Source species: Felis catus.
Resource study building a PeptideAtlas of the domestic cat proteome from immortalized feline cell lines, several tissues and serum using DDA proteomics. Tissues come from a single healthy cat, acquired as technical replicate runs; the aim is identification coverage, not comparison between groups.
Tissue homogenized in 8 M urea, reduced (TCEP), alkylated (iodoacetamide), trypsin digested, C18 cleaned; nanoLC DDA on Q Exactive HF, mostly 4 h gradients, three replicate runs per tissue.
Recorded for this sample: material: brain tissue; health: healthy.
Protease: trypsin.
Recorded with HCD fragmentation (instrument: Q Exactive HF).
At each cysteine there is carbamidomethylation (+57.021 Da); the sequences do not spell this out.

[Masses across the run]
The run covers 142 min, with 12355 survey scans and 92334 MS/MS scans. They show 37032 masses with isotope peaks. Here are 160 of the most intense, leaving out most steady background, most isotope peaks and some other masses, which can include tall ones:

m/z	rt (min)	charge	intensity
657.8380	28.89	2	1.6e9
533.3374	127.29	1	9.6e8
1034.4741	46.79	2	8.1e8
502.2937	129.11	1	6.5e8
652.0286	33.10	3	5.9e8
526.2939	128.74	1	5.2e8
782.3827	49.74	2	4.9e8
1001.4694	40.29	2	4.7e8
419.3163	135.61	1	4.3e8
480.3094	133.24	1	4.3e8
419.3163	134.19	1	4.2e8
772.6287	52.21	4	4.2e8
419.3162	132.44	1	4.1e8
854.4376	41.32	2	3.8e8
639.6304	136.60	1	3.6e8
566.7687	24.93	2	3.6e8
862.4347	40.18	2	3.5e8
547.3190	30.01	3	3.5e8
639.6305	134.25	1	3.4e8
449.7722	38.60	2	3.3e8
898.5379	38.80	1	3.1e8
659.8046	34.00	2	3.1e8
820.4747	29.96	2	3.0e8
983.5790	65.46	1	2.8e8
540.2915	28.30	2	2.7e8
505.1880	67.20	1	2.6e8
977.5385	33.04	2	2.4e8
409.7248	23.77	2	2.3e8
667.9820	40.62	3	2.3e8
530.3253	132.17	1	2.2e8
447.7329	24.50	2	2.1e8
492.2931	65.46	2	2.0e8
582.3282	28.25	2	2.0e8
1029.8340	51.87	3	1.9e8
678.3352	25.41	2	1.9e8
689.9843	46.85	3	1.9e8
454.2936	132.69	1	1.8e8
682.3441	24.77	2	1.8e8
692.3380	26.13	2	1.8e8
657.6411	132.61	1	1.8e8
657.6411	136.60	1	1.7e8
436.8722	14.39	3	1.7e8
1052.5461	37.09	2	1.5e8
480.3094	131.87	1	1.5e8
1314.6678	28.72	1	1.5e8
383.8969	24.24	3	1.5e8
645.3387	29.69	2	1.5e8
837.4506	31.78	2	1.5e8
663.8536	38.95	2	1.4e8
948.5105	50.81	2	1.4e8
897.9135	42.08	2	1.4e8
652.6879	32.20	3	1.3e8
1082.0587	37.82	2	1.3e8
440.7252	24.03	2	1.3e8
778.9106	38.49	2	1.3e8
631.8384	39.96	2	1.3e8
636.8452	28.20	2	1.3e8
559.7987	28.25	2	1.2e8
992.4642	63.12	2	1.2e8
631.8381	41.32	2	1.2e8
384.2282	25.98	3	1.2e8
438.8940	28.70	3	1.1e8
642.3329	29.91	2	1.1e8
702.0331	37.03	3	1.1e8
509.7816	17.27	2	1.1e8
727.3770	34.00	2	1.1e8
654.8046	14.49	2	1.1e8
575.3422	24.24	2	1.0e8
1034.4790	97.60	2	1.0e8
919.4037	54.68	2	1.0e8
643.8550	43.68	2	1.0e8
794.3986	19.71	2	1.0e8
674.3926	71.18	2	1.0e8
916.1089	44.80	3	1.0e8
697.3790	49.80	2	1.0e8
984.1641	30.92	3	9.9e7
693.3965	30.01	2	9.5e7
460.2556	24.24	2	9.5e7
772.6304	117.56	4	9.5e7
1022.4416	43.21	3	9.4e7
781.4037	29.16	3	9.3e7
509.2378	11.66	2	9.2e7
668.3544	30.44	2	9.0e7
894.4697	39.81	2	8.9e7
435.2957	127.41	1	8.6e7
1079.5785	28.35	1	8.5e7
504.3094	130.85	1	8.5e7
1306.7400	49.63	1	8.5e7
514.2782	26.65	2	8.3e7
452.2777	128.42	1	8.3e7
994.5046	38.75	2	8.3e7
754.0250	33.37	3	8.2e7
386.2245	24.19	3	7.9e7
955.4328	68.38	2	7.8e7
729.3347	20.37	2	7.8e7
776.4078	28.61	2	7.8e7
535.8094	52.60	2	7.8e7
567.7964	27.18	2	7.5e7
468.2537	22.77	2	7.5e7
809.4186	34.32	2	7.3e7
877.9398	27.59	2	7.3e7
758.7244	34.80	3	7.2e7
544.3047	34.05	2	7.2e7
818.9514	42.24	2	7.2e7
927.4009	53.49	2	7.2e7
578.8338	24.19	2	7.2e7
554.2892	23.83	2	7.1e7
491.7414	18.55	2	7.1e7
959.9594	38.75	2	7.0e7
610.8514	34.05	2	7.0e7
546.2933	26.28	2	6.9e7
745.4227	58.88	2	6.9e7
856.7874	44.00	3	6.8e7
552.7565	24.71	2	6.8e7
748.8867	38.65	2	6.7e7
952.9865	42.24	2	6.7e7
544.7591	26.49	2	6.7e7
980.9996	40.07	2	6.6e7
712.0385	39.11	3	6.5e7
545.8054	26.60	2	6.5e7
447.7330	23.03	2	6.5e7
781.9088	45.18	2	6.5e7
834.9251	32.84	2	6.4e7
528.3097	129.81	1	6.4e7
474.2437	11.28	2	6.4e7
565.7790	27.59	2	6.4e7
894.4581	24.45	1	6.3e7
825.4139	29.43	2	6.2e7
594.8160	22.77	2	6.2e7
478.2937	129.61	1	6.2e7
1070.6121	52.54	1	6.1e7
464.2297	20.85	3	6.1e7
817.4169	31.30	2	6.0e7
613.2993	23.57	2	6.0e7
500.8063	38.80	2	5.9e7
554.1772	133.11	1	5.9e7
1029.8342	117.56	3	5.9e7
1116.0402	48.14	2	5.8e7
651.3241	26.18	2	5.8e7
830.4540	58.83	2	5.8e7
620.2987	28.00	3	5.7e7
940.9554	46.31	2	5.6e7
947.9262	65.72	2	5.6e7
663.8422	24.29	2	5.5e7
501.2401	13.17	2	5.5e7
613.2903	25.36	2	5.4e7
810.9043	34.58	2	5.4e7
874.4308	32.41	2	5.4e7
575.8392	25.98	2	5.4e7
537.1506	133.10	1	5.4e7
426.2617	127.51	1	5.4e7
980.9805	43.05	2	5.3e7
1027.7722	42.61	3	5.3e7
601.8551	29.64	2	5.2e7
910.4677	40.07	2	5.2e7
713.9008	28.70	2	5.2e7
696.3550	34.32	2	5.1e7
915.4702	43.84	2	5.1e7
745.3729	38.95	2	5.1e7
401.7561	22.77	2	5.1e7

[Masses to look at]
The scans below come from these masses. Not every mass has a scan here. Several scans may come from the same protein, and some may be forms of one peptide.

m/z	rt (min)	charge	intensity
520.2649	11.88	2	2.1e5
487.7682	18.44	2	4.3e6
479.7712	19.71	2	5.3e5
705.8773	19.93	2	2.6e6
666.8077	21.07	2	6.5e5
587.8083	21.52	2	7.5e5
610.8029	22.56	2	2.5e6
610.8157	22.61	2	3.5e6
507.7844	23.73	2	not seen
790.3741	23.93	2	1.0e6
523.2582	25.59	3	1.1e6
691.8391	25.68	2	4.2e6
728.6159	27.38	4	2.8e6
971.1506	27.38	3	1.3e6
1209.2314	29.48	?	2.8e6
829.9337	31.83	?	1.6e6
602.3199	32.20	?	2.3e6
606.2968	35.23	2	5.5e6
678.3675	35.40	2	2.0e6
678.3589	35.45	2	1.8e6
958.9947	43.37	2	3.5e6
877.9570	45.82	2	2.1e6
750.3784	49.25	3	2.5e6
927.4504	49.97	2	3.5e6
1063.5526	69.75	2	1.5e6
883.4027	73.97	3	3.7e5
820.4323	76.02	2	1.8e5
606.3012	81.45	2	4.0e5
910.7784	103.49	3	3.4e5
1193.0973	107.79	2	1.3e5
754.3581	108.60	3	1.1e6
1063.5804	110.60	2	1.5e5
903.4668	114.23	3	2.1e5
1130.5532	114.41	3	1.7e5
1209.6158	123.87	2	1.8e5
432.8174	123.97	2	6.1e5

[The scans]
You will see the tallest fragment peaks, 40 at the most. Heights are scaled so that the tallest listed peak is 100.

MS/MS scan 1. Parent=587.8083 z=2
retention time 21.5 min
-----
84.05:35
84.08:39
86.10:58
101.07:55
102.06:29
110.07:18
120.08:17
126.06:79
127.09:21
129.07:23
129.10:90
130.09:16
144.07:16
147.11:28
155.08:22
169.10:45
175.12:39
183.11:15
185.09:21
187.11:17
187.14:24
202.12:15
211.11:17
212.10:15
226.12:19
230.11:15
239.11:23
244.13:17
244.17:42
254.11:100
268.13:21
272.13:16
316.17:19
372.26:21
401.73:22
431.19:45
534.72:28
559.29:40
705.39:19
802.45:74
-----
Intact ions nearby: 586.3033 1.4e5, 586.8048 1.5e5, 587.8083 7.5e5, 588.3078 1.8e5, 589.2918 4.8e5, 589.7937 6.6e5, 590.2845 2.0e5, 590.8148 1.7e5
First choice: [Acetyl]-TQTPAFDKPK
Confidence in the match: high, 99%
Protein: Adenosine deaminase (ADA, A0ABI7YI20)
Peak assignments:
147.11  y1
244.17  y2
372.26  y3
705.39  y6
802.45  y7
401.73  y7^2
144.07  b1
272.13  b2
129.10  y1-H2O
130.09  y1-NH3
254.11  b2-H2O
244.13  a2
316.17  int. PAF
431.19  int. PAFD
559.29  int. PAFDK
84.05  imm. Q-NH3
84.08  imm. K-NH3
101.07  imm. Q
120.08  imm. F

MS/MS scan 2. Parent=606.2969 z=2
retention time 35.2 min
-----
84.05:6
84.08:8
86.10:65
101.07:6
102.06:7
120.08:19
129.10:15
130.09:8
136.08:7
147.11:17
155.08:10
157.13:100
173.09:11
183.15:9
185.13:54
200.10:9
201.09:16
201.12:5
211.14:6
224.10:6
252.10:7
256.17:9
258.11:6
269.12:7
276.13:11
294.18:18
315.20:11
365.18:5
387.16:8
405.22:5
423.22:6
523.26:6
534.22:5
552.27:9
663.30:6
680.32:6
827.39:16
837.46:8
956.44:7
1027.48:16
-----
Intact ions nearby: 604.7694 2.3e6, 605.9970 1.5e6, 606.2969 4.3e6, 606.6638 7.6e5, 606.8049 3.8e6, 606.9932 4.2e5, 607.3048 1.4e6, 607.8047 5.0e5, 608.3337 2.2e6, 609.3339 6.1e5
First choice: ALAEFQEEFK
Confidence in the match: high, 99%
Protein: Tetraspanin (TSPAN8, A0ABI7WRJ1)
Peak assignments:
147.11  y1
294.18  y2
423.22  y3
552.27  y4
680.32  y5
827.39  y6
956.44  y7
1027.48  y8
185.13  b2
256.17  b3
129.10  y1-H2O
130.09  y1-NH3
405.22  y3-H2O
663.30  y5-NH3
157.13  a2
173.09  int. AE-CO
201.09  int. AE
258.11  int. QE
276.13  int. FQ
534.22  int. EFQE
84.05  imm. E-H2O
84.08  imm. K-NH3
86.10  imm. L/I
101.07  imm. Q
102.06  imm. E
120.08  imm. F

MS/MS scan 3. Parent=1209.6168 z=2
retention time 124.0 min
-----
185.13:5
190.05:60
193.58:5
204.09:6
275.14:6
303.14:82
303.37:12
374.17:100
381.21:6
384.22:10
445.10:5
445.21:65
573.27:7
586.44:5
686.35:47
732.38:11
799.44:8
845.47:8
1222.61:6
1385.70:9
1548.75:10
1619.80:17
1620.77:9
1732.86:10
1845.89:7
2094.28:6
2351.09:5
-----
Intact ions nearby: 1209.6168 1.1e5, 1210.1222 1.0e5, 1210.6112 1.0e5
First choice: unassigned

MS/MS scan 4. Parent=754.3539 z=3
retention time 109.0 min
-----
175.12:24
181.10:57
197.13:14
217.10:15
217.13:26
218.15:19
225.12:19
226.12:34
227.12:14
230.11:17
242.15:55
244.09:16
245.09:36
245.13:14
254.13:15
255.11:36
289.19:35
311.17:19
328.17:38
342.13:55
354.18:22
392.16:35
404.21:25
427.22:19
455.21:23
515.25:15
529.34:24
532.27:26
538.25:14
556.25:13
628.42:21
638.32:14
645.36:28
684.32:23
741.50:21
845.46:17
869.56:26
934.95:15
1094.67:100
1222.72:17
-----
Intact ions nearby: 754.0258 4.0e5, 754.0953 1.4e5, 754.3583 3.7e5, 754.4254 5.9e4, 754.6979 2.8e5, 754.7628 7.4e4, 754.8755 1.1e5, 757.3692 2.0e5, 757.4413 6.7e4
First choice: no peptide assigned
Some peaks fit a peptide that may have been co-isolated: LQPEDITQIQPQQLVLQLR/3 at m/z 754.09, with y1 175.12, b2 242.15, y4 529.34, y5 628.42, y6 741.50, y7 869.56, y9 1094.67, y10 1222.72

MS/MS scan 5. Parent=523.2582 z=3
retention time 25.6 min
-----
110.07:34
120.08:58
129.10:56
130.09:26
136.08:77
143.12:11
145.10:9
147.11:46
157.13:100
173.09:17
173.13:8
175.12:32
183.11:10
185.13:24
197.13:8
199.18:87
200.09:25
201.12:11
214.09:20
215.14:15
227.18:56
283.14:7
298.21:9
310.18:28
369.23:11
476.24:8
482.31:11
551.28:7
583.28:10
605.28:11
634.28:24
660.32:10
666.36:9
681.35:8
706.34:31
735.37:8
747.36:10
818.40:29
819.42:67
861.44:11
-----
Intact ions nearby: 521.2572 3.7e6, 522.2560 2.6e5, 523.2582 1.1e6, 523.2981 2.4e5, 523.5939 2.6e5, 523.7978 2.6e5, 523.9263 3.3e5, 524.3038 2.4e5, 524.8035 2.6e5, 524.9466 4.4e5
First choice: AIM[Oxidation]AHM[Oxidation]TVEEIYK
Confidence in the match: fairly high, 90%
Protein: Flotillin (FLOT1, A0ABI8A189)
Peak assignments:
147.11  y1
310.18  y2
681.35  y5
583.28  y9^2
185.13  b2
129.10  y1-H2O
130.09  y1-NH3
551.28  y9-CH4SO^2
157.13  a2
110.07  imm. H
136.08  imm. Y

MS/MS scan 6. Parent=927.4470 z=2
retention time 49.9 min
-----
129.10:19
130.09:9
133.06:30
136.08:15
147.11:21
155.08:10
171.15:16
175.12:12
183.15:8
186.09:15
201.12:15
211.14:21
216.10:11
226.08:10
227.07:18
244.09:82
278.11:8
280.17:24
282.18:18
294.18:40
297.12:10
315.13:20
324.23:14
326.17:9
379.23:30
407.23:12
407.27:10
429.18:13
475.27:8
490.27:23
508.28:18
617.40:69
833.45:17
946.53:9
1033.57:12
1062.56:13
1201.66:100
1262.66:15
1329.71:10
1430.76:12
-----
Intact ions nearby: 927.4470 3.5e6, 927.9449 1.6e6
First choice: DQANYSLNTDDPLIFK
Confidence in the match: high, 99%
Protein: Adenosine deaminase (ADA, A0ABI7YI20)
Peak assignments:
147.11  y1
294.18  y2
407.27  y3
617.40  y5
1062.56  y9
1262.66  y11
244.09  b2
315.13  b3
429.18  b4
129.10  y1-H2O
130.09  y1-NH3
226.08  b2-H2O
227.07  b2-NH3
297.12  b3-H2O
216.10  a2
183.15  int. PL-CO
186.09  int. AN
201.12  int. SL
211.14  int. PL
278.11  int. NY
324.23  int. PLI
326.17  int. DPL
136.08  imm. Y

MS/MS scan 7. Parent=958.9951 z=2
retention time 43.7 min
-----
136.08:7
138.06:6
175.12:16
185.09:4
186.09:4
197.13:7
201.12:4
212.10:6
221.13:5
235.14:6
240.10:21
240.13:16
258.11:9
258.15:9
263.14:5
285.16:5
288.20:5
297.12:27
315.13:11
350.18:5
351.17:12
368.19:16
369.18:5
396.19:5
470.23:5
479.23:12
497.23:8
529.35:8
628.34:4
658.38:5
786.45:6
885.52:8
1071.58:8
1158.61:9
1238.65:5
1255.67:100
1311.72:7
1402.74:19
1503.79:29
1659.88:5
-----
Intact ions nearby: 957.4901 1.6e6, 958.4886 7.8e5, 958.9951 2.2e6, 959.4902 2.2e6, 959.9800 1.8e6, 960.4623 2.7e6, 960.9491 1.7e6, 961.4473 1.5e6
First choice: EQGVTFPSGEVQEQLIR
Confidence in the match: high, 99%
Protein: Fatty acid synthase (FASN, A0ABI7YDG3)
Peak assignments:
175.12  y1
288.20  y2
529.35  y4
786.45  y6
885.52  y7
1071.58  y9
1158.61  y10
1255.67  y11
628.34  y11^2
1402.74  y12
1503.79  y13
1659.88  y15
258.11  b2
315.13  b3
240.10  b2-H2O
297.12  b3-H2O
396.19  b4-H2O
497.23  b5-H2O
185.09  int. PS
186.09  int. QG
201.12  int. VT
240.13  int. GVT-H2O
258.15  int. GVT
285.16  int. QGV

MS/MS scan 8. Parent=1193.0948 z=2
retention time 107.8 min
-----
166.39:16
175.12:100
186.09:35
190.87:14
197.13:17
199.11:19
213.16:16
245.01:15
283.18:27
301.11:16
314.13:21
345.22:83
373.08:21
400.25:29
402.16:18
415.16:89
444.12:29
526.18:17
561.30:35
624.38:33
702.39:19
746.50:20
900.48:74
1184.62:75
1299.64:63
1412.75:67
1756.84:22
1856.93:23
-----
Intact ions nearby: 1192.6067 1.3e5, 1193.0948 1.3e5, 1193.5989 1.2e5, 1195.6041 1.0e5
First choice: NANDITDEVLDGLNPIETDVAR at M+1
Confidence in the match: fairly high, 85%
Protein: Laminin subunit alpha 3 (LAMA3, A0ABI7WDR3)
Peak assignments:
175.12  y1
345.22  y3
561.30  y5
900.48  y8
1184.62  y11
1299.64  y12
1412.75  y13
1856.93  y17
186.09  b2
415.16  b4
213.16  int. VL
301.11  int. AND

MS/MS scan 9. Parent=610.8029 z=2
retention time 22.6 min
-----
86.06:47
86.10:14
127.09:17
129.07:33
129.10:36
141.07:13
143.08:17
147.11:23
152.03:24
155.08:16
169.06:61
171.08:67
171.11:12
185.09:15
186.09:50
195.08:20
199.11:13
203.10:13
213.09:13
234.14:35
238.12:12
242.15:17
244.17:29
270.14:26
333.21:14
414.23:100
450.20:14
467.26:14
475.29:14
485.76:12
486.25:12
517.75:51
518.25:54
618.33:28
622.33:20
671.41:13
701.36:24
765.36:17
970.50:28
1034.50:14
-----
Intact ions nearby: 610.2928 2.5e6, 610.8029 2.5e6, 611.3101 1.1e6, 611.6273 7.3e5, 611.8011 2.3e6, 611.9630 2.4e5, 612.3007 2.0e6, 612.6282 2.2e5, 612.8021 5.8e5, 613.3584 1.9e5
First choice: ETGPTLM[Oxidation]AAVSK
Confidence in the match: fairly high, 90%
Protein: Fatty acid synthase (FASN, A0ABI7YDG3)
Peak assignments:
147.11  y1
234.14  y2
333.21  y3
475.29  y5
622.33  y6
467.26  y9^2
129.10  y1-H2O
671.41  y7-CH4SO
213.09  b2-H2O
203.10  a2
86.10  imm. L/I

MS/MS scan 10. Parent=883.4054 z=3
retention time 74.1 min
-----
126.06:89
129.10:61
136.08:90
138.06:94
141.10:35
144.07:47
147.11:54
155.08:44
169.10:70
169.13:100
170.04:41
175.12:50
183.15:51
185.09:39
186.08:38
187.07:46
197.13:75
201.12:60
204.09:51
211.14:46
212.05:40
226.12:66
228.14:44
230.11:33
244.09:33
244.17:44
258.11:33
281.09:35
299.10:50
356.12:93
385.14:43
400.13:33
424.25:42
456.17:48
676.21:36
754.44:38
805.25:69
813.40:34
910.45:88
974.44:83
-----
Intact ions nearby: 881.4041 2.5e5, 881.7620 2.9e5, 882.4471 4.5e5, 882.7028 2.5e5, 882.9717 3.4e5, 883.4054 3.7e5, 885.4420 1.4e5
First choice: [Gln->pyro-Glu]-QQCM[Oxidation]EELVSLITQDPPLDM[Oxidation]EEK
Confidence in the match: low, 60%
Protein: Protein phosphatase 6 regulatory subunit 2 (PPP6R2, A0ABI7YB02), if the peptide is right
Peak assignments:
147.11  y1
974.44  y8
400.13  b3
676.21  b5
805.25  b6
129.10  y1-H2O
813.40  y7-CH4SO
910.45  y8-CH4SO

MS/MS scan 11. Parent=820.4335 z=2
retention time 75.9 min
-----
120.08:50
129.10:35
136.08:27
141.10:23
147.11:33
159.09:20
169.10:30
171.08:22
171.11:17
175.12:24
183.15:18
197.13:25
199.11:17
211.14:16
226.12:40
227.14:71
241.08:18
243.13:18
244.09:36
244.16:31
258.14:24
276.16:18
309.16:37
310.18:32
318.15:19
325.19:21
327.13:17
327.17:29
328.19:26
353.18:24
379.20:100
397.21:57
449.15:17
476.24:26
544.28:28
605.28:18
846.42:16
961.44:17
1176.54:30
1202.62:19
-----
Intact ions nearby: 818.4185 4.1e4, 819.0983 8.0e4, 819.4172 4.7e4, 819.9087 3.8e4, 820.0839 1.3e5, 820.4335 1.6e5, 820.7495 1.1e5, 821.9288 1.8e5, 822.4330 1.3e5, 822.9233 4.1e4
First choice: LPQVAEEISGPLTSAK
Confidence in the match: low, 60%
Protein: Flotillin (FLOT1, A0ABI8A189), if the peptide is right
Peak assignments:
147.11  y1
1202.62  y12
211.14  b2
129.10  y1-H2O
183.15  a2

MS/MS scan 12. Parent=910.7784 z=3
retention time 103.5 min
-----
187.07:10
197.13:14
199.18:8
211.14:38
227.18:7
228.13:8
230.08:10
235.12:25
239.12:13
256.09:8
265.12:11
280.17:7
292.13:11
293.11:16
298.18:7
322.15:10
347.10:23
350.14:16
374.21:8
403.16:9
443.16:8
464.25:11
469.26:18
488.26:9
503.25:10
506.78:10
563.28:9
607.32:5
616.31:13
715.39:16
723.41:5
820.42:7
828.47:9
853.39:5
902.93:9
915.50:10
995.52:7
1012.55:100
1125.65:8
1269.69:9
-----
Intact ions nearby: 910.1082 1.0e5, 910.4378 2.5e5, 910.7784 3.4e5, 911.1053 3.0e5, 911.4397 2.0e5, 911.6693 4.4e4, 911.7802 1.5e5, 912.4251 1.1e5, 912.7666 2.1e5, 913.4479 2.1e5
First choice: DACFTSLM[Oxidation]NTLM[Oxidation]TSLPSLVQQQGR
Confidence in the match: fairly high, 90%
Protein: Neurochondrin (NCDN, A0ABI7ZLK5)
Peak assignments:
488.26  y4
616.31  y5
715.39  y6
828.47  y7
915.50  y8
1012.55  y9
506.78  y9^2
1125.65  y10
187.07  b2
347.10  b3
995.52  y9-NH3
211.14  int. LP
228.13  int. VQ
280.17  int. SLP-H2O
298.18  int. SLP

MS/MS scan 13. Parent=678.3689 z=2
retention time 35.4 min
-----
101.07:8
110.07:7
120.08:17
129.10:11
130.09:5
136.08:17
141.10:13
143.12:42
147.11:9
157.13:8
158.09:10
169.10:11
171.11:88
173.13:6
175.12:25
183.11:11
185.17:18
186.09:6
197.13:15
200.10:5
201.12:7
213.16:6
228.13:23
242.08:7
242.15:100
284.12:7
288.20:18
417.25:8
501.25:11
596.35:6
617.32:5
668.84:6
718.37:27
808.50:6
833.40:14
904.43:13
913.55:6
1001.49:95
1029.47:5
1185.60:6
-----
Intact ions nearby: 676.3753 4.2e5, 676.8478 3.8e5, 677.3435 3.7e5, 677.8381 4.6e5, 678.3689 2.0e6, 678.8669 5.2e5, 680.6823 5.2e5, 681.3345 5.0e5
First choice: GIALPADTAEELR
Confidence in the match: high, 99%
Protein: Adenosine deaminase (ADA, A0ABI7YI20)
Peak assignments:
175.12  y1
288.20  y2
417.25  y3
617.32  y5
718.37  y6
833.40  y7
904.43  y8
1001.49  y9
501.25  y9^2
1185.60  y11
171.11  b2
242.15  b3
158.09  y1-NH3
143.12  a2
141.10  int. PA-CO
169.10  int. PA
284.12  int. PAD

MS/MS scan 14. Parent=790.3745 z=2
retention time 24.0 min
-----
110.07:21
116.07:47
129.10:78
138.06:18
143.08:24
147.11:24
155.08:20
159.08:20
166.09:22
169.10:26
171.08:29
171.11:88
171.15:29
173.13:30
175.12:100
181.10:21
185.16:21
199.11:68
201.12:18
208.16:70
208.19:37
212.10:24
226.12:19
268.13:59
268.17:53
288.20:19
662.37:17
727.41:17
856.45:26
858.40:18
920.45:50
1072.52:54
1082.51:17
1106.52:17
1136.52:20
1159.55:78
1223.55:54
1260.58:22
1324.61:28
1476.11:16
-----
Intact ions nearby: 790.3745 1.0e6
First choice: ASPTSSEEEQVM[Oxidation]LR
Confidence in the match: high, 99%
Protein: phosphatidylinositol-3,4-bisphosphate 4-phosphatase (INPP4A, A0ABI7W786)
Peak assignments:
175.12  y1
288.20  y2
662.37  y5
920.45  y7
1136.52  y9
1223.55  y10
1324.61  y11
159.08  b2
727.41  y6-CH4SO
856.45  y7-CH4SO

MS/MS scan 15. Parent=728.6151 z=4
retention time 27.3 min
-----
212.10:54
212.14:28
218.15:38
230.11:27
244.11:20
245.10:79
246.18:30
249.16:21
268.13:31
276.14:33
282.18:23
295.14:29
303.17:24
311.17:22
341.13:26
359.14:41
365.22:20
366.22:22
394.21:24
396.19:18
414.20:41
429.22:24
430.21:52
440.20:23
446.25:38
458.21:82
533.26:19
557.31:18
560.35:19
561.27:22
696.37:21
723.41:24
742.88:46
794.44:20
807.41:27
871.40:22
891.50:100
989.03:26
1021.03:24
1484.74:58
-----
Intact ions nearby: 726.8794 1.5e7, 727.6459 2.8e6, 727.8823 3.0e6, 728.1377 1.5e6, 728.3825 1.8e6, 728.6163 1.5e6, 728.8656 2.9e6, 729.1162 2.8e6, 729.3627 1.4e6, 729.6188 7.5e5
First choice: M[Oxidation]PNVPSTQPAIM[Oxidation]KPTEEHPAYTQIAK
Confidence in the match: fairly high, 90%
Protein: Secretory carrier-associated membrane protein (SCAMP1, A0ABI7Y9M7)
Peak assignments:
218.15  y2
560.35  y5
723.41  y6
794.44  y7
891.50  y8
446.25  y8^2
1484.74  y13
742.88  y13^2
1021.03  y18^2
245.10  b2
359.14  b3
458.21  b4
871.40  b8
989.03  y18-CH4SO^2
295.14  b3-CH4SO
341.13  b3-H2O
394.21  b4-CH4SO
440.20  b4-H2O
807.41  b8-CH4SO
430.21  a4
212.10  int. PN
230.11  int. TQ
276.14  int. M[Oxidation]K
282.18  int. PAI
311.17  int. PNV
414.20  int. PSTQ
429.22  int. PAIM[Oxidation]
557.31  int. PAIM[Oxidation]K
561.27  int. PAYTQ

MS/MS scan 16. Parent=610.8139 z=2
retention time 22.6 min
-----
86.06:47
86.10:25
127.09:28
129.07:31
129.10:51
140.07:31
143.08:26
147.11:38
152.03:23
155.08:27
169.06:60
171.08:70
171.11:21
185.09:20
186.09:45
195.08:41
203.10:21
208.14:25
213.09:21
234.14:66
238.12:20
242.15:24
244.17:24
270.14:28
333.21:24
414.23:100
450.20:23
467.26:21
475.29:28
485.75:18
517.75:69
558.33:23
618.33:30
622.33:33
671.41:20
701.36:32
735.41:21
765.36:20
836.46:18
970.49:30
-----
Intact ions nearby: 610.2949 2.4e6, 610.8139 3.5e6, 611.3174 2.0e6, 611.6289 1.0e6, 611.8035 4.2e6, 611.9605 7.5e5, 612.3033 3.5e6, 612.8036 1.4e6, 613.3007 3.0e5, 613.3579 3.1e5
Same precursor as scan 9 and at about the same time. Shared peaks include that scan's y1, y2, y3, y5, y6 and y9^2.
First choice: ETGPTLM[Oxidation]AAVSK
Confidence in the match: high, 99%
Protein: Fatty acid synthase (FASN, A0ABI7YDG3)
Peak assignments:
147.11  y1
234.14  y2
333.21  y3
475.29  y5
622.33  y6
735.41  y7
836.46  y8
467.26  y9^2
129.10  y1-H2O
558.33  y6-CH4SO
671.41  y7-CH4SO
213.09  b2-H2O
203.10  a2
242.15  int. AAV
86.10  imm. L/I

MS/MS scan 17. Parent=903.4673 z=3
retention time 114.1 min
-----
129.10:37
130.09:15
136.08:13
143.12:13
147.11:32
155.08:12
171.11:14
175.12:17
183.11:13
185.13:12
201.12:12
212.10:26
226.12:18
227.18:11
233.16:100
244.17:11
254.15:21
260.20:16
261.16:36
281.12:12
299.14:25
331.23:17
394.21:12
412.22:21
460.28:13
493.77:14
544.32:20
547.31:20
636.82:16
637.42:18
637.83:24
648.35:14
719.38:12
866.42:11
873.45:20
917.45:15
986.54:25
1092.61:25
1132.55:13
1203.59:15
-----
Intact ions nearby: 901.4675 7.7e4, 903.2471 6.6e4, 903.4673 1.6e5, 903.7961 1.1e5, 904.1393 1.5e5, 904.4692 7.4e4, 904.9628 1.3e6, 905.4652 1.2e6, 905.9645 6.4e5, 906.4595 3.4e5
First choice: FISNPNSIILAVTAANTDM[Oxidation]ATSEALK
Confidence in the match: fairly high, 90%
Protein: Dynamin-1-like protein (A0ABI7Y544)
Peak assignments:
147.11  y1
260.20  y2
331.23  y3
460.28  y4
547.31  y5
648.35  y6
866.42  y8
261.16  b2
873.45  b8
986.54  b9
129.10  y1-H2O
130.09  y1-NH3
1132.55  y11-CH4SO
1203.59  y12-CH4SO
233.16  a2
143.12  int. AV-CO
171.11  int. AV
183.11  int. IS-H2O
185.13  int. LA
201.12  int. IS
212.10  int. NP
227.18  int. II
281.12  int. SNP-H2O
299.14  int. SNP
412.22  int. ISNP

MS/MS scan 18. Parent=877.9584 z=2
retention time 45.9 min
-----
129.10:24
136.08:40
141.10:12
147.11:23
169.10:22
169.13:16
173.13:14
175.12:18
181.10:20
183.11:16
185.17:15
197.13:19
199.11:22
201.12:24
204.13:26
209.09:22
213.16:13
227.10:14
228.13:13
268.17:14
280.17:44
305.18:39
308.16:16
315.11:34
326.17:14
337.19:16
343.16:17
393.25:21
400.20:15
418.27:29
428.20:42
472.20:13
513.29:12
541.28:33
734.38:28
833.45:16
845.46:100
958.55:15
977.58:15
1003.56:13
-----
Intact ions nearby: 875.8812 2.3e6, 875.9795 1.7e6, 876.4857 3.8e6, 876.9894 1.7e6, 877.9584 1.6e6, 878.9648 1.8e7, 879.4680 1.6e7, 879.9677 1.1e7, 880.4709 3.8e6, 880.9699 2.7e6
First choice: EPVLNDELPGCIITGK
Confidence in the match: high, 99%
Protein: Dimethylaniline monooxygenase [N-oxide-forming] (FMO1, A0ABI7WAA9)
Peak assignments:
147.11  y1
204.13  y2
305.18  y3
418.27  y4
845.46  y8
958.55  y9
227.10  b2
326.17  b3
129.10  y1-H2O
209.09  b2-H2O
308.16  b3-H2O
199.11  a2
268.17  int. LPG
315.11  int. PGC
343.16  int. LND
428.20  int. LPGC
472.20  int. LNDE
541.28  int. PGCII

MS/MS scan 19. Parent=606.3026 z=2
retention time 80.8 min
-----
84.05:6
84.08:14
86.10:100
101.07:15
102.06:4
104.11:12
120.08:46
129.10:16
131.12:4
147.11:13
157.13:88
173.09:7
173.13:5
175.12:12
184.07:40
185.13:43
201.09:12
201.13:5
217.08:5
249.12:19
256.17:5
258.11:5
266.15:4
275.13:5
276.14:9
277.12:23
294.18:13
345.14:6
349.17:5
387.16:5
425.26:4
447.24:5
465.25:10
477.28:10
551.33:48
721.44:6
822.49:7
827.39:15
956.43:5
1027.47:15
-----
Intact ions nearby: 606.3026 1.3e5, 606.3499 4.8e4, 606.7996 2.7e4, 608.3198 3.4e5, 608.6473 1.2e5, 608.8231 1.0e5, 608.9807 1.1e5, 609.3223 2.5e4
Same precursor as scan 2, but 46 min later. Shared peaks include that scan's b2, b3, y1, y2, y6, y7 and y8.
First choice: ALAEFQEEFK
Confidence in the match: high, 99%
Protein: Tetraspanin (TSPAN8, A0ABI7WRJ1)
Peak assignments:
147.11  y1
294.18  y2
827.39  y6
956.43  y7
1027.47  y8
185.13  b2
256.17  b3
129.10  y1-H2O
157.13  a2
173.09  int. AE-CO
201.09  int. AE
258.11  int. QE
84.05  imm. E-H2O
84.08  imm. K-NH3
86.10  imm. L/I
101.07  imm. Q
102.06  imm. E
120.08  imm. F

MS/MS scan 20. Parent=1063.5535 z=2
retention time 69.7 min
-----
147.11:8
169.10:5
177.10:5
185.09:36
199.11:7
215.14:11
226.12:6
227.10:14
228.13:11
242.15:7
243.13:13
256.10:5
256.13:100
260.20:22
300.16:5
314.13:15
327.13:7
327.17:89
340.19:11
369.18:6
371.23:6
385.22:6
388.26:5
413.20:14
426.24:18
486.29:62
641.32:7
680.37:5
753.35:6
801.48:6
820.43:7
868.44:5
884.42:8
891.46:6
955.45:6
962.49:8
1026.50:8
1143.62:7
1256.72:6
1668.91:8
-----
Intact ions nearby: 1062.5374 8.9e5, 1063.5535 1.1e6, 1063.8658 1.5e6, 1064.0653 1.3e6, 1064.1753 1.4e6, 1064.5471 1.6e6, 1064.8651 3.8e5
First choice: LEGSAPTDVLDNLTTIPELK
Confidence in the match: fairly high, 90%
Protein: PH domain-containing protein (FERMT3, A0ABI8AMF2)
Peak assignments:
147.11  y1
260.20  y2
486.29  y4
801.48  y7
1143.62  y10
1256.72  y11
1668.91  y15
243.13  b2
300.16  b3
371.23  y3-H2O
369.18  b4-H2O
753.35  b8-H2O
215.14  a2
256.13  int. SAP
314.13  int. PTD
340.19  int. IPE
413.20  int. PTDV
641.32  int. PTDVLD

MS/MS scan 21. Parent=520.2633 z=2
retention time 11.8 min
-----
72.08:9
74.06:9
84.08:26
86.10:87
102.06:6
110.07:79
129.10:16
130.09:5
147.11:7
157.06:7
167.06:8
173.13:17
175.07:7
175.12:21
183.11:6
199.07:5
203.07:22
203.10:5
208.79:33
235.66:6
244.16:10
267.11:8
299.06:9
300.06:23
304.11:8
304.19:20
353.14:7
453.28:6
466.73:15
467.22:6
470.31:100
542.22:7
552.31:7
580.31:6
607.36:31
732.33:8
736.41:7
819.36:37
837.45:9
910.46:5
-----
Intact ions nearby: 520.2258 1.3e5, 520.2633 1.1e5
First choice: SDTEHPVVR
Confidence in the match: high, 99%
Protein: Adenosine deaminase (ADA, A0ABI7YI20)
Peak assignments:
175.12  y1
470.31  y4
235.66  y4^2
607.36  y5
304.19  y5^2
736.41  y6
837.45  y7
203.07  b2
304.11  b3
453.28  y4-NH3
175.07  a2
267.11  int. EH
72.08  imm. V
74.06  imm. T
102.06  imm. E
110.07  imm. H

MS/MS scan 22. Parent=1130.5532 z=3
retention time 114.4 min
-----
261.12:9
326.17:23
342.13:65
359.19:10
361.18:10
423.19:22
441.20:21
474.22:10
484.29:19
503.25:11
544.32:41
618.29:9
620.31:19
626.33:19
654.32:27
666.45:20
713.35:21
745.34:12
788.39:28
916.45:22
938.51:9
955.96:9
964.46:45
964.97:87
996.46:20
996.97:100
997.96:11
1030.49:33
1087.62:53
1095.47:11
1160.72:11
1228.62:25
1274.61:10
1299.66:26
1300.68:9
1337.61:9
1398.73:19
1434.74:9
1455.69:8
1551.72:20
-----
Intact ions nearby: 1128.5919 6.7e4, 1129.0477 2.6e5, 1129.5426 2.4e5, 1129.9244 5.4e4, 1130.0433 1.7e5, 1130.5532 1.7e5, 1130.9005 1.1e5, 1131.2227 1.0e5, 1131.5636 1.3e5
First choice: VEPIPWDQAEGDLTPDEVVAVVNQGLQEGER
Confidence in the match: fairly high, 90%
Protein: Adenosine deaminase (ADA, A0ABI7YI20)
Peak assignments:
361.18  y3
618.29  y5
788.39  y7
916.45  y8
1030.49  y9
1228.62  y11
1299.66  y12
1398.73  y13
326.17  b3
1337.61  b12
1551.72  b14
713.35  y6-H2O
342.13  int. PDE
441.20  int. PDEV

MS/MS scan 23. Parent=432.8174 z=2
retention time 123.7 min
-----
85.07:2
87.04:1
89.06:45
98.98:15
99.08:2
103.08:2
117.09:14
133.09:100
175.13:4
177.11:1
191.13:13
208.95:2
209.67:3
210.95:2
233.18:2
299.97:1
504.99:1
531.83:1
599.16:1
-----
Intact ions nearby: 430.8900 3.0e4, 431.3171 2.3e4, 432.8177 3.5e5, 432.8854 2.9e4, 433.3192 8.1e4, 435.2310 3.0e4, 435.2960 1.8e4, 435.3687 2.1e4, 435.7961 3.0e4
First choice: unknown

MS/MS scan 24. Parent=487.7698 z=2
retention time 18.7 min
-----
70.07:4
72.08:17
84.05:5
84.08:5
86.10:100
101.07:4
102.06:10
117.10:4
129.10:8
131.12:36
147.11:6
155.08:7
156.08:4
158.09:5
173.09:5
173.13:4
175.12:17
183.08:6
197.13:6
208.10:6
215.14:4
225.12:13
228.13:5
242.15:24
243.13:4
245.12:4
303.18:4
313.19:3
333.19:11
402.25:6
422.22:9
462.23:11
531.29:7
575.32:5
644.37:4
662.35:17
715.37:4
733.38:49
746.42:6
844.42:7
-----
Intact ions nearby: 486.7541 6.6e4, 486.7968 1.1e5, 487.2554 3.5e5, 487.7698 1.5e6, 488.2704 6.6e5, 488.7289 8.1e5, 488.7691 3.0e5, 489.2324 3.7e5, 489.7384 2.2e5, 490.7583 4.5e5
First choice: LQASIEASR
Confidence in the match: high, 99%
Protein: WH2 domain-containing protein (A0ABI7XFK7)
Peak assignments:
175.12  y1
333.19  y3
462.23  y4
575.32  y5
662.35  y6
733.38  y7
242.15  b2
313.19  b3
158.09  y1-NH3
245.12  y2-NH3
715.37  y7-H2O
844.42  y8-NH3
422.22  y8-H2O^2
225.12  b2-NH3
84.05  imm. E-H2O
86.10  imm. L/I
101.07  imm. Q
102.06  imm. E

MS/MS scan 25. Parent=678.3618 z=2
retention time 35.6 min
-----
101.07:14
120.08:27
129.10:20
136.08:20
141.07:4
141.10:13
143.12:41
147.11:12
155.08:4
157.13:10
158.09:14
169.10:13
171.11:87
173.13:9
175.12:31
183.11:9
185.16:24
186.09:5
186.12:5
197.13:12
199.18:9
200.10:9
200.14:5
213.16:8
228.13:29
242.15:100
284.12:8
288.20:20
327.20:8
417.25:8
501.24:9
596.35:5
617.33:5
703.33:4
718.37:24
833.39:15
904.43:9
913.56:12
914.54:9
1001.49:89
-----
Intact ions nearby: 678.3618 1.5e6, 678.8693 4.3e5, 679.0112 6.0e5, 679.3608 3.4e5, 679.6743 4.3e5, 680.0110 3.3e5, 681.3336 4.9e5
Same precursor as scan 13 and at about the same time. The peaks in common include scan 13's y2, y3, y5, y6, y7, y8, y9 and y9^2.
First choice: GIALPADTAEELR
Confidence in the match: high, 99%
Protein: Adenosine deaminase (ADA, A0ABI7YI20)
Peak assignments:
175.12  y1
288.20  y2
417.25  y3
617.33  y5
718.37  y6
833.39  y7
904.43  y8
1001.49  y9
501.24  y9^2
171.11  b2
242.15  b3
158.09  y1-NH3
143.12  a2
141.10  int. PA-CO
169.10  int. PA
284.12  int. PAD

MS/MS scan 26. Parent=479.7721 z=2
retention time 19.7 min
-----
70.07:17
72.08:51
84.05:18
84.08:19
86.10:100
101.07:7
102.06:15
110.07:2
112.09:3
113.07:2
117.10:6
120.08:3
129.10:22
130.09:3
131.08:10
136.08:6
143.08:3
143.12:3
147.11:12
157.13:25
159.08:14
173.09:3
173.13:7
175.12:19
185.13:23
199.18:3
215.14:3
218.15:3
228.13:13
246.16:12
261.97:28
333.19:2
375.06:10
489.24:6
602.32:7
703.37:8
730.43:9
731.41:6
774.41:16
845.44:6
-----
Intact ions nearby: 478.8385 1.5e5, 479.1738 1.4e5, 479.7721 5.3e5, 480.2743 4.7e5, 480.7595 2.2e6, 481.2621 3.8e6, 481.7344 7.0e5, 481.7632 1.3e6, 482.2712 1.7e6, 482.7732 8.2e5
First choice: LAATLNEAR
Confidence in the match: high, 99%
Protein: Laminin subunit alpha 3 (LAMA3, A0ABI7WDR3)
Peak assignments:
175.12  y1
246.16  y2
489.24  y4
602.32  y5
703.37  y6
774.41  y7
845.44  y8
185.13  b2
157.13  a2
143.08  int. AA
173.09  int. AT
215.14  int. TL
228.13  int. LN
84.05  imm. E-H2O
86.10  imm. L/I
102.06  imm. E
112.09  imm. R-NH3

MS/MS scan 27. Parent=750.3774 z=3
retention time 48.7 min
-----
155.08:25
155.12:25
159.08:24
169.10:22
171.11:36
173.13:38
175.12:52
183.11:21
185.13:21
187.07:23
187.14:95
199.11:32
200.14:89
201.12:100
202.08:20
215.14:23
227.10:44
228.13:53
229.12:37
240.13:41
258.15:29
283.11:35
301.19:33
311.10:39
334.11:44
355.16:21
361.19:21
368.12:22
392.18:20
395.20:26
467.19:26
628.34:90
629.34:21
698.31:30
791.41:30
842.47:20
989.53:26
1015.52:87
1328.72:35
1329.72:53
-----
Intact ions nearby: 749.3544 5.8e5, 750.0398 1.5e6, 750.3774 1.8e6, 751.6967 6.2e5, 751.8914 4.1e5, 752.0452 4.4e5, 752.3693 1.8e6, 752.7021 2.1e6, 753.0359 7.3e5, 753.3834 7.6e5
First choice: DAM[Oxidation]LENQTPELFEDVVRPK at M+2
Confidence in the match: medium, 75%
Alternatives: DAM[Oxidation]LEN[Deamidated]QTPELFEDVVRPK at M+1 (very low, 5%)
Protein: Fatty acid synthase (FASN, A0ABI7YDG3), if the peptide is right
Peak assignments for the first candidate:
842.47  y7
989.53  y8
1328.72  y11
187.07  b2
334.11  b3
159.08  a2
1329.72  y11 M+1

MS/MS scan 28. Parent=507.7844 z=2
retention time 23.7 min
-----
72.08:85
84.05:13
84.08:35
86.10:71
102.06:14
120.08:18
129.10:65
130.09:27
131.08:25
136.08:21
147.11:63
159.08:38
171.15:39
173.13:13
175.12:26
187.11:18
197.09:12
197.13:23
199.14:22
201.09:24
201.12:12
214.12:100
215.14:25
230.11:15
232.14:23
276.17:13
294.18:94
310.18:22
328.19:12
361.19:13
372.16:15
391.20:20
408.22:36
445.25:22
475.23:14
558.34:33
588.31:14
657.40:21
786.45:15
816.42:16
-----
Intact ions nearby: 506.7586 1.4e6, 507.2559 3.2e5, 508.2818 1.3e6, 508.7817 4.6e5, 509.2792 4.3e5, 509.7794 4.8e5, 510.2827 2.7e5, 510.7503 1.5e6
First choice: VVEVLAGDGR
Confidence in the match: high, 99%
Protein: Fatty acid synthase (FASN, A0ABI7YDG3)
Peak assignments:
175.12  y1
232.14  y2
475.23  y5
588.31  y6
816.42  y8
199.14  b2
328.19  b3
310.18  b3-H2O
171.15  a2
72.08  imm. V
84.05  imm. E-H2O
86.10  imm. L/I
102.06  imm. E

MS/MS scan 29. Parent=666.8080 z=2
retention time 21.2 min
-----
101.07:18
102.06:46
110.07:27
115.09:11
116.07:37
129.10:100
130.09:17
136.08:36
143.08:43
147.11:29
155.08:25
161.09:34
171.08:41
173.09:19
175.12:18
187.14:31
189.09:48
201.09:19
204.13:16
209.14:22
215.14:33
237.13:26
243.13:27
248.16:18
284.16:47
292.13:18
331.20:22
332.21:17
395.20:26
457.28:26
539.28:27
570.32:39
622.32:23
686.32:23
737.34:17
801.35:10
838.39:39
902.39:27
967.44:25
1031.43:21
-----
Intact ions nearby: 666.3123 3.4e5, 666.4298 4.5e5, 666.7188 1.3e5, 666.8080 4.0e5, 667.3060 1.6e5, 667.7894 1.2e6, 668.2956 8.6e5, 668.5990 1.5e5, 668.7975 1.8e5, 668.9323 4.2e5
First choice: STLETDYQM[Oxidation]TK
Confidence in the match: high, 99%
Protein: Adenosine deaminase (ADA, A0ABI7YI20)
Peak assignments:
147.11  y1
248.16  y2
395.20  y3
686.32  y5
801.35  y6
902.39  y7
1031.43  y8
189.09  b2
129.10  y1-H2O
130.09  y1-NH3
331.20  y3-CH4SO
622.32  y5-CH4SO
737.34  y6-CH4SO
838.39  y7-CH4SO
967.44  y8-CH4SO
171.08  b2-H2O
284.16  b3-H2O
161.09  a2
101.07  imm. Q
102.06  imm. E
136.08  imm. Y

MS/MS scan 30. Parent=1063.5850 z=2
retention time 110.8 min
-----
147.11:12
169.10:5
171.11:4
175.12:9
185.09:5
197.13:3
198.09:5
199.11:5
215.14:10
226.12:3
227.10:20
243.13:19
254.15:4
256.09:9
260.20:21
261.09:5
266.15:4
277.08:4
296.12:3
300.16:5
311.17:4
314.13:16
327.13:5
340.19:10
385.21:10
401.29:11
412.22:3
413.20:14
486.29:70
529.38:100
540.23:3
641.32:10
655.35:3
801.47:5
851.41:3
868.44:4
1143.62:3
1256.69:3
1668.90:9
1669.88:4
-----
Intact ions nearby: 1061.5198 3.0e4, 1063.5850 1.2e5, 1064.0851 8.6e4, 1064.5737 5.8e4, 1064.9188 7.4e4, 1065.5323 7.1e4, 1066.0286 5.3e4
Same precursor as scan 20, but 41 min later. Shared peaks include that scan's b2, b3, y1, y2, y4, y7, y10 and y15.
First choice: LEGSAPTDVLDNLTTIPELK
Confidence in the match: fairly high, 90%
Protein: PH domain-containing protein (FERMT3, A0ABI8AMF2)
Peak assignments:
147.11  y1
260.20  y2
486.29  y4
801.47  y7
1143.62  y10
1668.90  y15
243.13  b2
300.16  b3
215.14  a2
296.12  int. PTD-H2O
314.13  int. PTD
340.19  int. IPE
413.20  int. PTDV
641.32  int. PTDVLD

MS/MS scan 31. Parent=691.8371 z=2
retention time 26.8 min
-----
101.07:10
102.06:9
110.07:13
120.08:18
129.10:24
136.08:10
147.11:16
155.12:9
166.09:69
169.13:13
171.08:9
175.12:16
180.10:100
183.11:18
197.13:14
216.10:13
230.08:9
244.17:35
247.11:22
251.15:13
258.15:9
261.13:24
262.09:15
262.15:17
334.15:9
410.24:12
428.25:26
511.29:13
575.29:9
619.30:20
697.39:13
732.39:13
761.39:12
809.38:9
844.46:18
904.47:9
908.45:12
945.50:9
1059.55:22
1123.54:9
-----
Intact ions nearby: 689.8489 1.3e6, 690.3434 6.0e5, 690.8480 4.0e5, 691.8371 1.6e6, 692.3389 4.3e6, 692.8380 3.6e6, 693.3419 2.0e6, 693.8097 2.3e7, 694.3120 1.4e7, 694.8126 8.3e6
First choice: VM[Oxidation]ADFAISQEQK
Confidence in the match: fairly high, 90%
Protein: Small ribosomal subunit protein mS39 (PTCD3, A0ABI7VZY3)
Peak assignments:
147.11  y1
619.30  y5
732.39  y6
247.11  b2
129.10  y1-H2O
258.15  y2-NH3
183.11  b2-CH4SO
101.07  imm. Q
102.06  imm. E
120.08  imm. F
Likely also present: IM[Oxidation]NTFSVM[Oxidation]PSPK/2 at m/z 692.33, with y2 244.17, b2 261.13, y4 428.25, y5 575.29, y7 761.39, y8 908.45, y10 1123.54

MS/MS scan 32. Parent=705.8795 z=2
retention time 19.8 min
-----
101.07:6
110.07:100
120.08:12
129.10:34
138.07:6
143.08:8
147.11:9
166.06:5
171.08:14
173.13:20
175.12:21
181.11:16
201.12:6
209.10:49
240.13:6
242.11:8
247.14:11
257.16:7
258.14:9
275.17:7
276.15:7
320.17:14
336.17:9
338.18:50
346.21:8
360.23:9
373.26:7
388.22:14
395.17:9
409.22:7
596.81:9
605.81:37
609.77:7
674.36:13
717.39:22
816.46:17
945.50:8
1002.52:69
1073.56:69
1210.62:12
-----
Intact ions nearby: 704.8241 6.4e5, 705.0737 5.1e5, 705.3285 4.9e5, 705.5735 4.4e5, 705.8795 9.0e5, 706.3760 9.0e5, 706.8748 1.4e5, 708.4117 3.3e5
First choice: TVHAGEVGSAEVVR
Confidence in the match: high, 99%
Protein: Adenosine deaminase (ADA, A0ABI7YI20)
Peak assignments:
175.12  y1
373.26  y3
717.39  y7
816.46  y8
945.50  y9
1002.52  y10
1073.56  y11
1210.62  y12
605.81  y12^2
201.12  b2
338.18  b3
409.22  b4
257.16  y2-NH3
596.81  y12-H2O^2
320.17  b3-H2O
173.13  a2
181.11  int. HA-CO
209.10  int. HA
395.17  int. HAGE
110.07  imm. H

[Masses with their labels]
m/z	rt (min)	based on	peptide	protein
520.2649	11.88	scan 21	SDTEHPVVR	ADA
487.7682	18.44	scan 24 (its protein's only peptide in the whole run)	LQASIEASR	WH2 domain-containing protein (A0ABI7XFK7) (rests on one peptide)
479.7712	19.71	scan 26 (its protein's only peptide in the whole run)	LAATLNEAR	LAMA3 (rests on one peptide)
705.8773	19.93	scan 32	TVHAGEVGSAEVVR	ADA
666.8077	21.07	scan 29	STLETDYQM[Oxidation]TK	ADA
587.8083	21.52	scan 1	[Acetyl]-TQTPAFDKPK	ADA
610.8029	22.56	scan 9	ETGPTLM[Oxidation]AAVSK	FASN
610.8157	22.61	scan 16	ETGPTLM[Oxidation]AAVSK	FASN
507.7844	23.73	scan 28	VVEVLAGDGR	FASN
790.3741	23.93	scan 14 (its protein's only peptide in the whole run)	ASPTSSEEEQVM[Oxidation]LR	INPP4A (rests on one peptide)
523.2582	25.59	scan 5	AIM[Oxidation]AHM[Oxidation]TVEEIYK	FLOT1
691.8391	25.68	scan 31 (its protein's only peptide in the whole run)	VM[Oxidation]ADFAISQEQK	PTCD3 (rests on one peptide)
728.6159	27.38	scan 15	M[Oxidation]PNVPSTQPAIM[Oxidation]KPTEEHPAYTQIAK	SCAMP1
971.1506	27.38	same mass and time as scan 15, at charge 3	M[Oxidation]PNVPSTQPAIM[Oxidation]KPTEEHPAYTQIAK	SCAMP1
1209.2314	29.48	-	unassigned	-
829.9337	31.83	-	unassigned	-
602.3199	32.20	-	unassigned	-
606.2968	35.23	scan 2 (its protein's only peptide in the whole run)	ALAEFQEEFK	TSPAN8 (rests on one peptide)
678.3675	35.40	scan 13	GIALPADTAEELR	ADA
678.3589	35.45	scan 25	GIALPADTAEELR	ADA
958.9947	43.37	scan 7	EQGVTFPSGEVQEQLIR	FASN
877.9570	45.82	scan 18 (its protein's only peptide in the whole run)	EPVLNDELPGCIITGK	FMO1 (rests on one peptide)
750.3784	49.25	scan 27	DAM[Oxidation]LENQTPELFEDVVRPK at M+2 (uncertain)	FASN, if the peptide is right
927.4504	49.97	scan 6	DQANYSLNTDDPLIFK	ADA
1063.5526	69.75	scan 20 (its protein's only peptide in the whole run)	LEGSAPTDVLDNLTTIPELK	FERMT3 (rests on one peptide)
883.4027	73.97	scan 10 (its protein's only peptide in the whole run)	[Gln->pyro-Glu]-QQCM[Oxidation]EELVSLITQDPPLDM[Oxidation]EEK (uncertain)	PPP6R2, if the peptide is right (rests on one peptide)
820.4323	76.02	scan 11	LPQVAEEISGPLTSAK (uncertain)	FLOT1, if the peptide is right
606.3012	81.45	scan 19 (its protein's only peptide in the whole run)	ALAEFQEEFK	TSPAN8 (rests on one peptide)
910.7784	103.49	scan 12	DACFTSLM[Oxidation]NTLM[Oxidation]TSLPSLVQQQGR	NCDN
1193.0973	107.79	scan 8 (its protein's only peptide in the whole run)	NANDITDEVLDGLNPIETDVAR at M+1	LAMA3 (rests on one peptide)
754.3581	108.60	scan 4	unassigned	-
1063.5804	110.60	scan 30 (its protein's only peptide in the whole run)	LEGSAPTDVLDNLTTIPELK	FERMT3 (rests on one peptide)
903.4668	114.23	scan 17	FISNPNSIILAVTAANTDM[Oxidation]ATSEALK	Dynamin-1-like protein (A0ABI7Y544)
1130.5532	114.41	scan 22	VEPIPWDQAEGDLTPDEVVAVVNQGLQEGER	ADA
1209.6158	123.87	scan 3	unassigned	-
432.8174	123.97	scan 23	unassigned	-

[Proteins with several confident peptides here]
- Scans 1, 6, 13, 21, 22, 25, 29 and 32: 7 peptides of Adenosine deaminase (ADA, A0ABI7YI20). These scans cover residues 2-11, 35-47, 112-142, 212-225, 274-282 and 286-312 of its 363 residues.
- Scans 7, 9, 16 and 28: 3 peptides of Fatty acid synthase (FASN, A0ABI7YDG3). These scans cover residues 411-427, 1397-1406 and 2022-2033 of its 2668 residues. Scan 27 may belong here too.
- Scans 8 and 26: 2 peptides of Laminin subunit alpha 3 (LAMA3, A0ABI7WDR3). These scans cover residues 2113-2121 and 2296-2317 of its 3131 residues.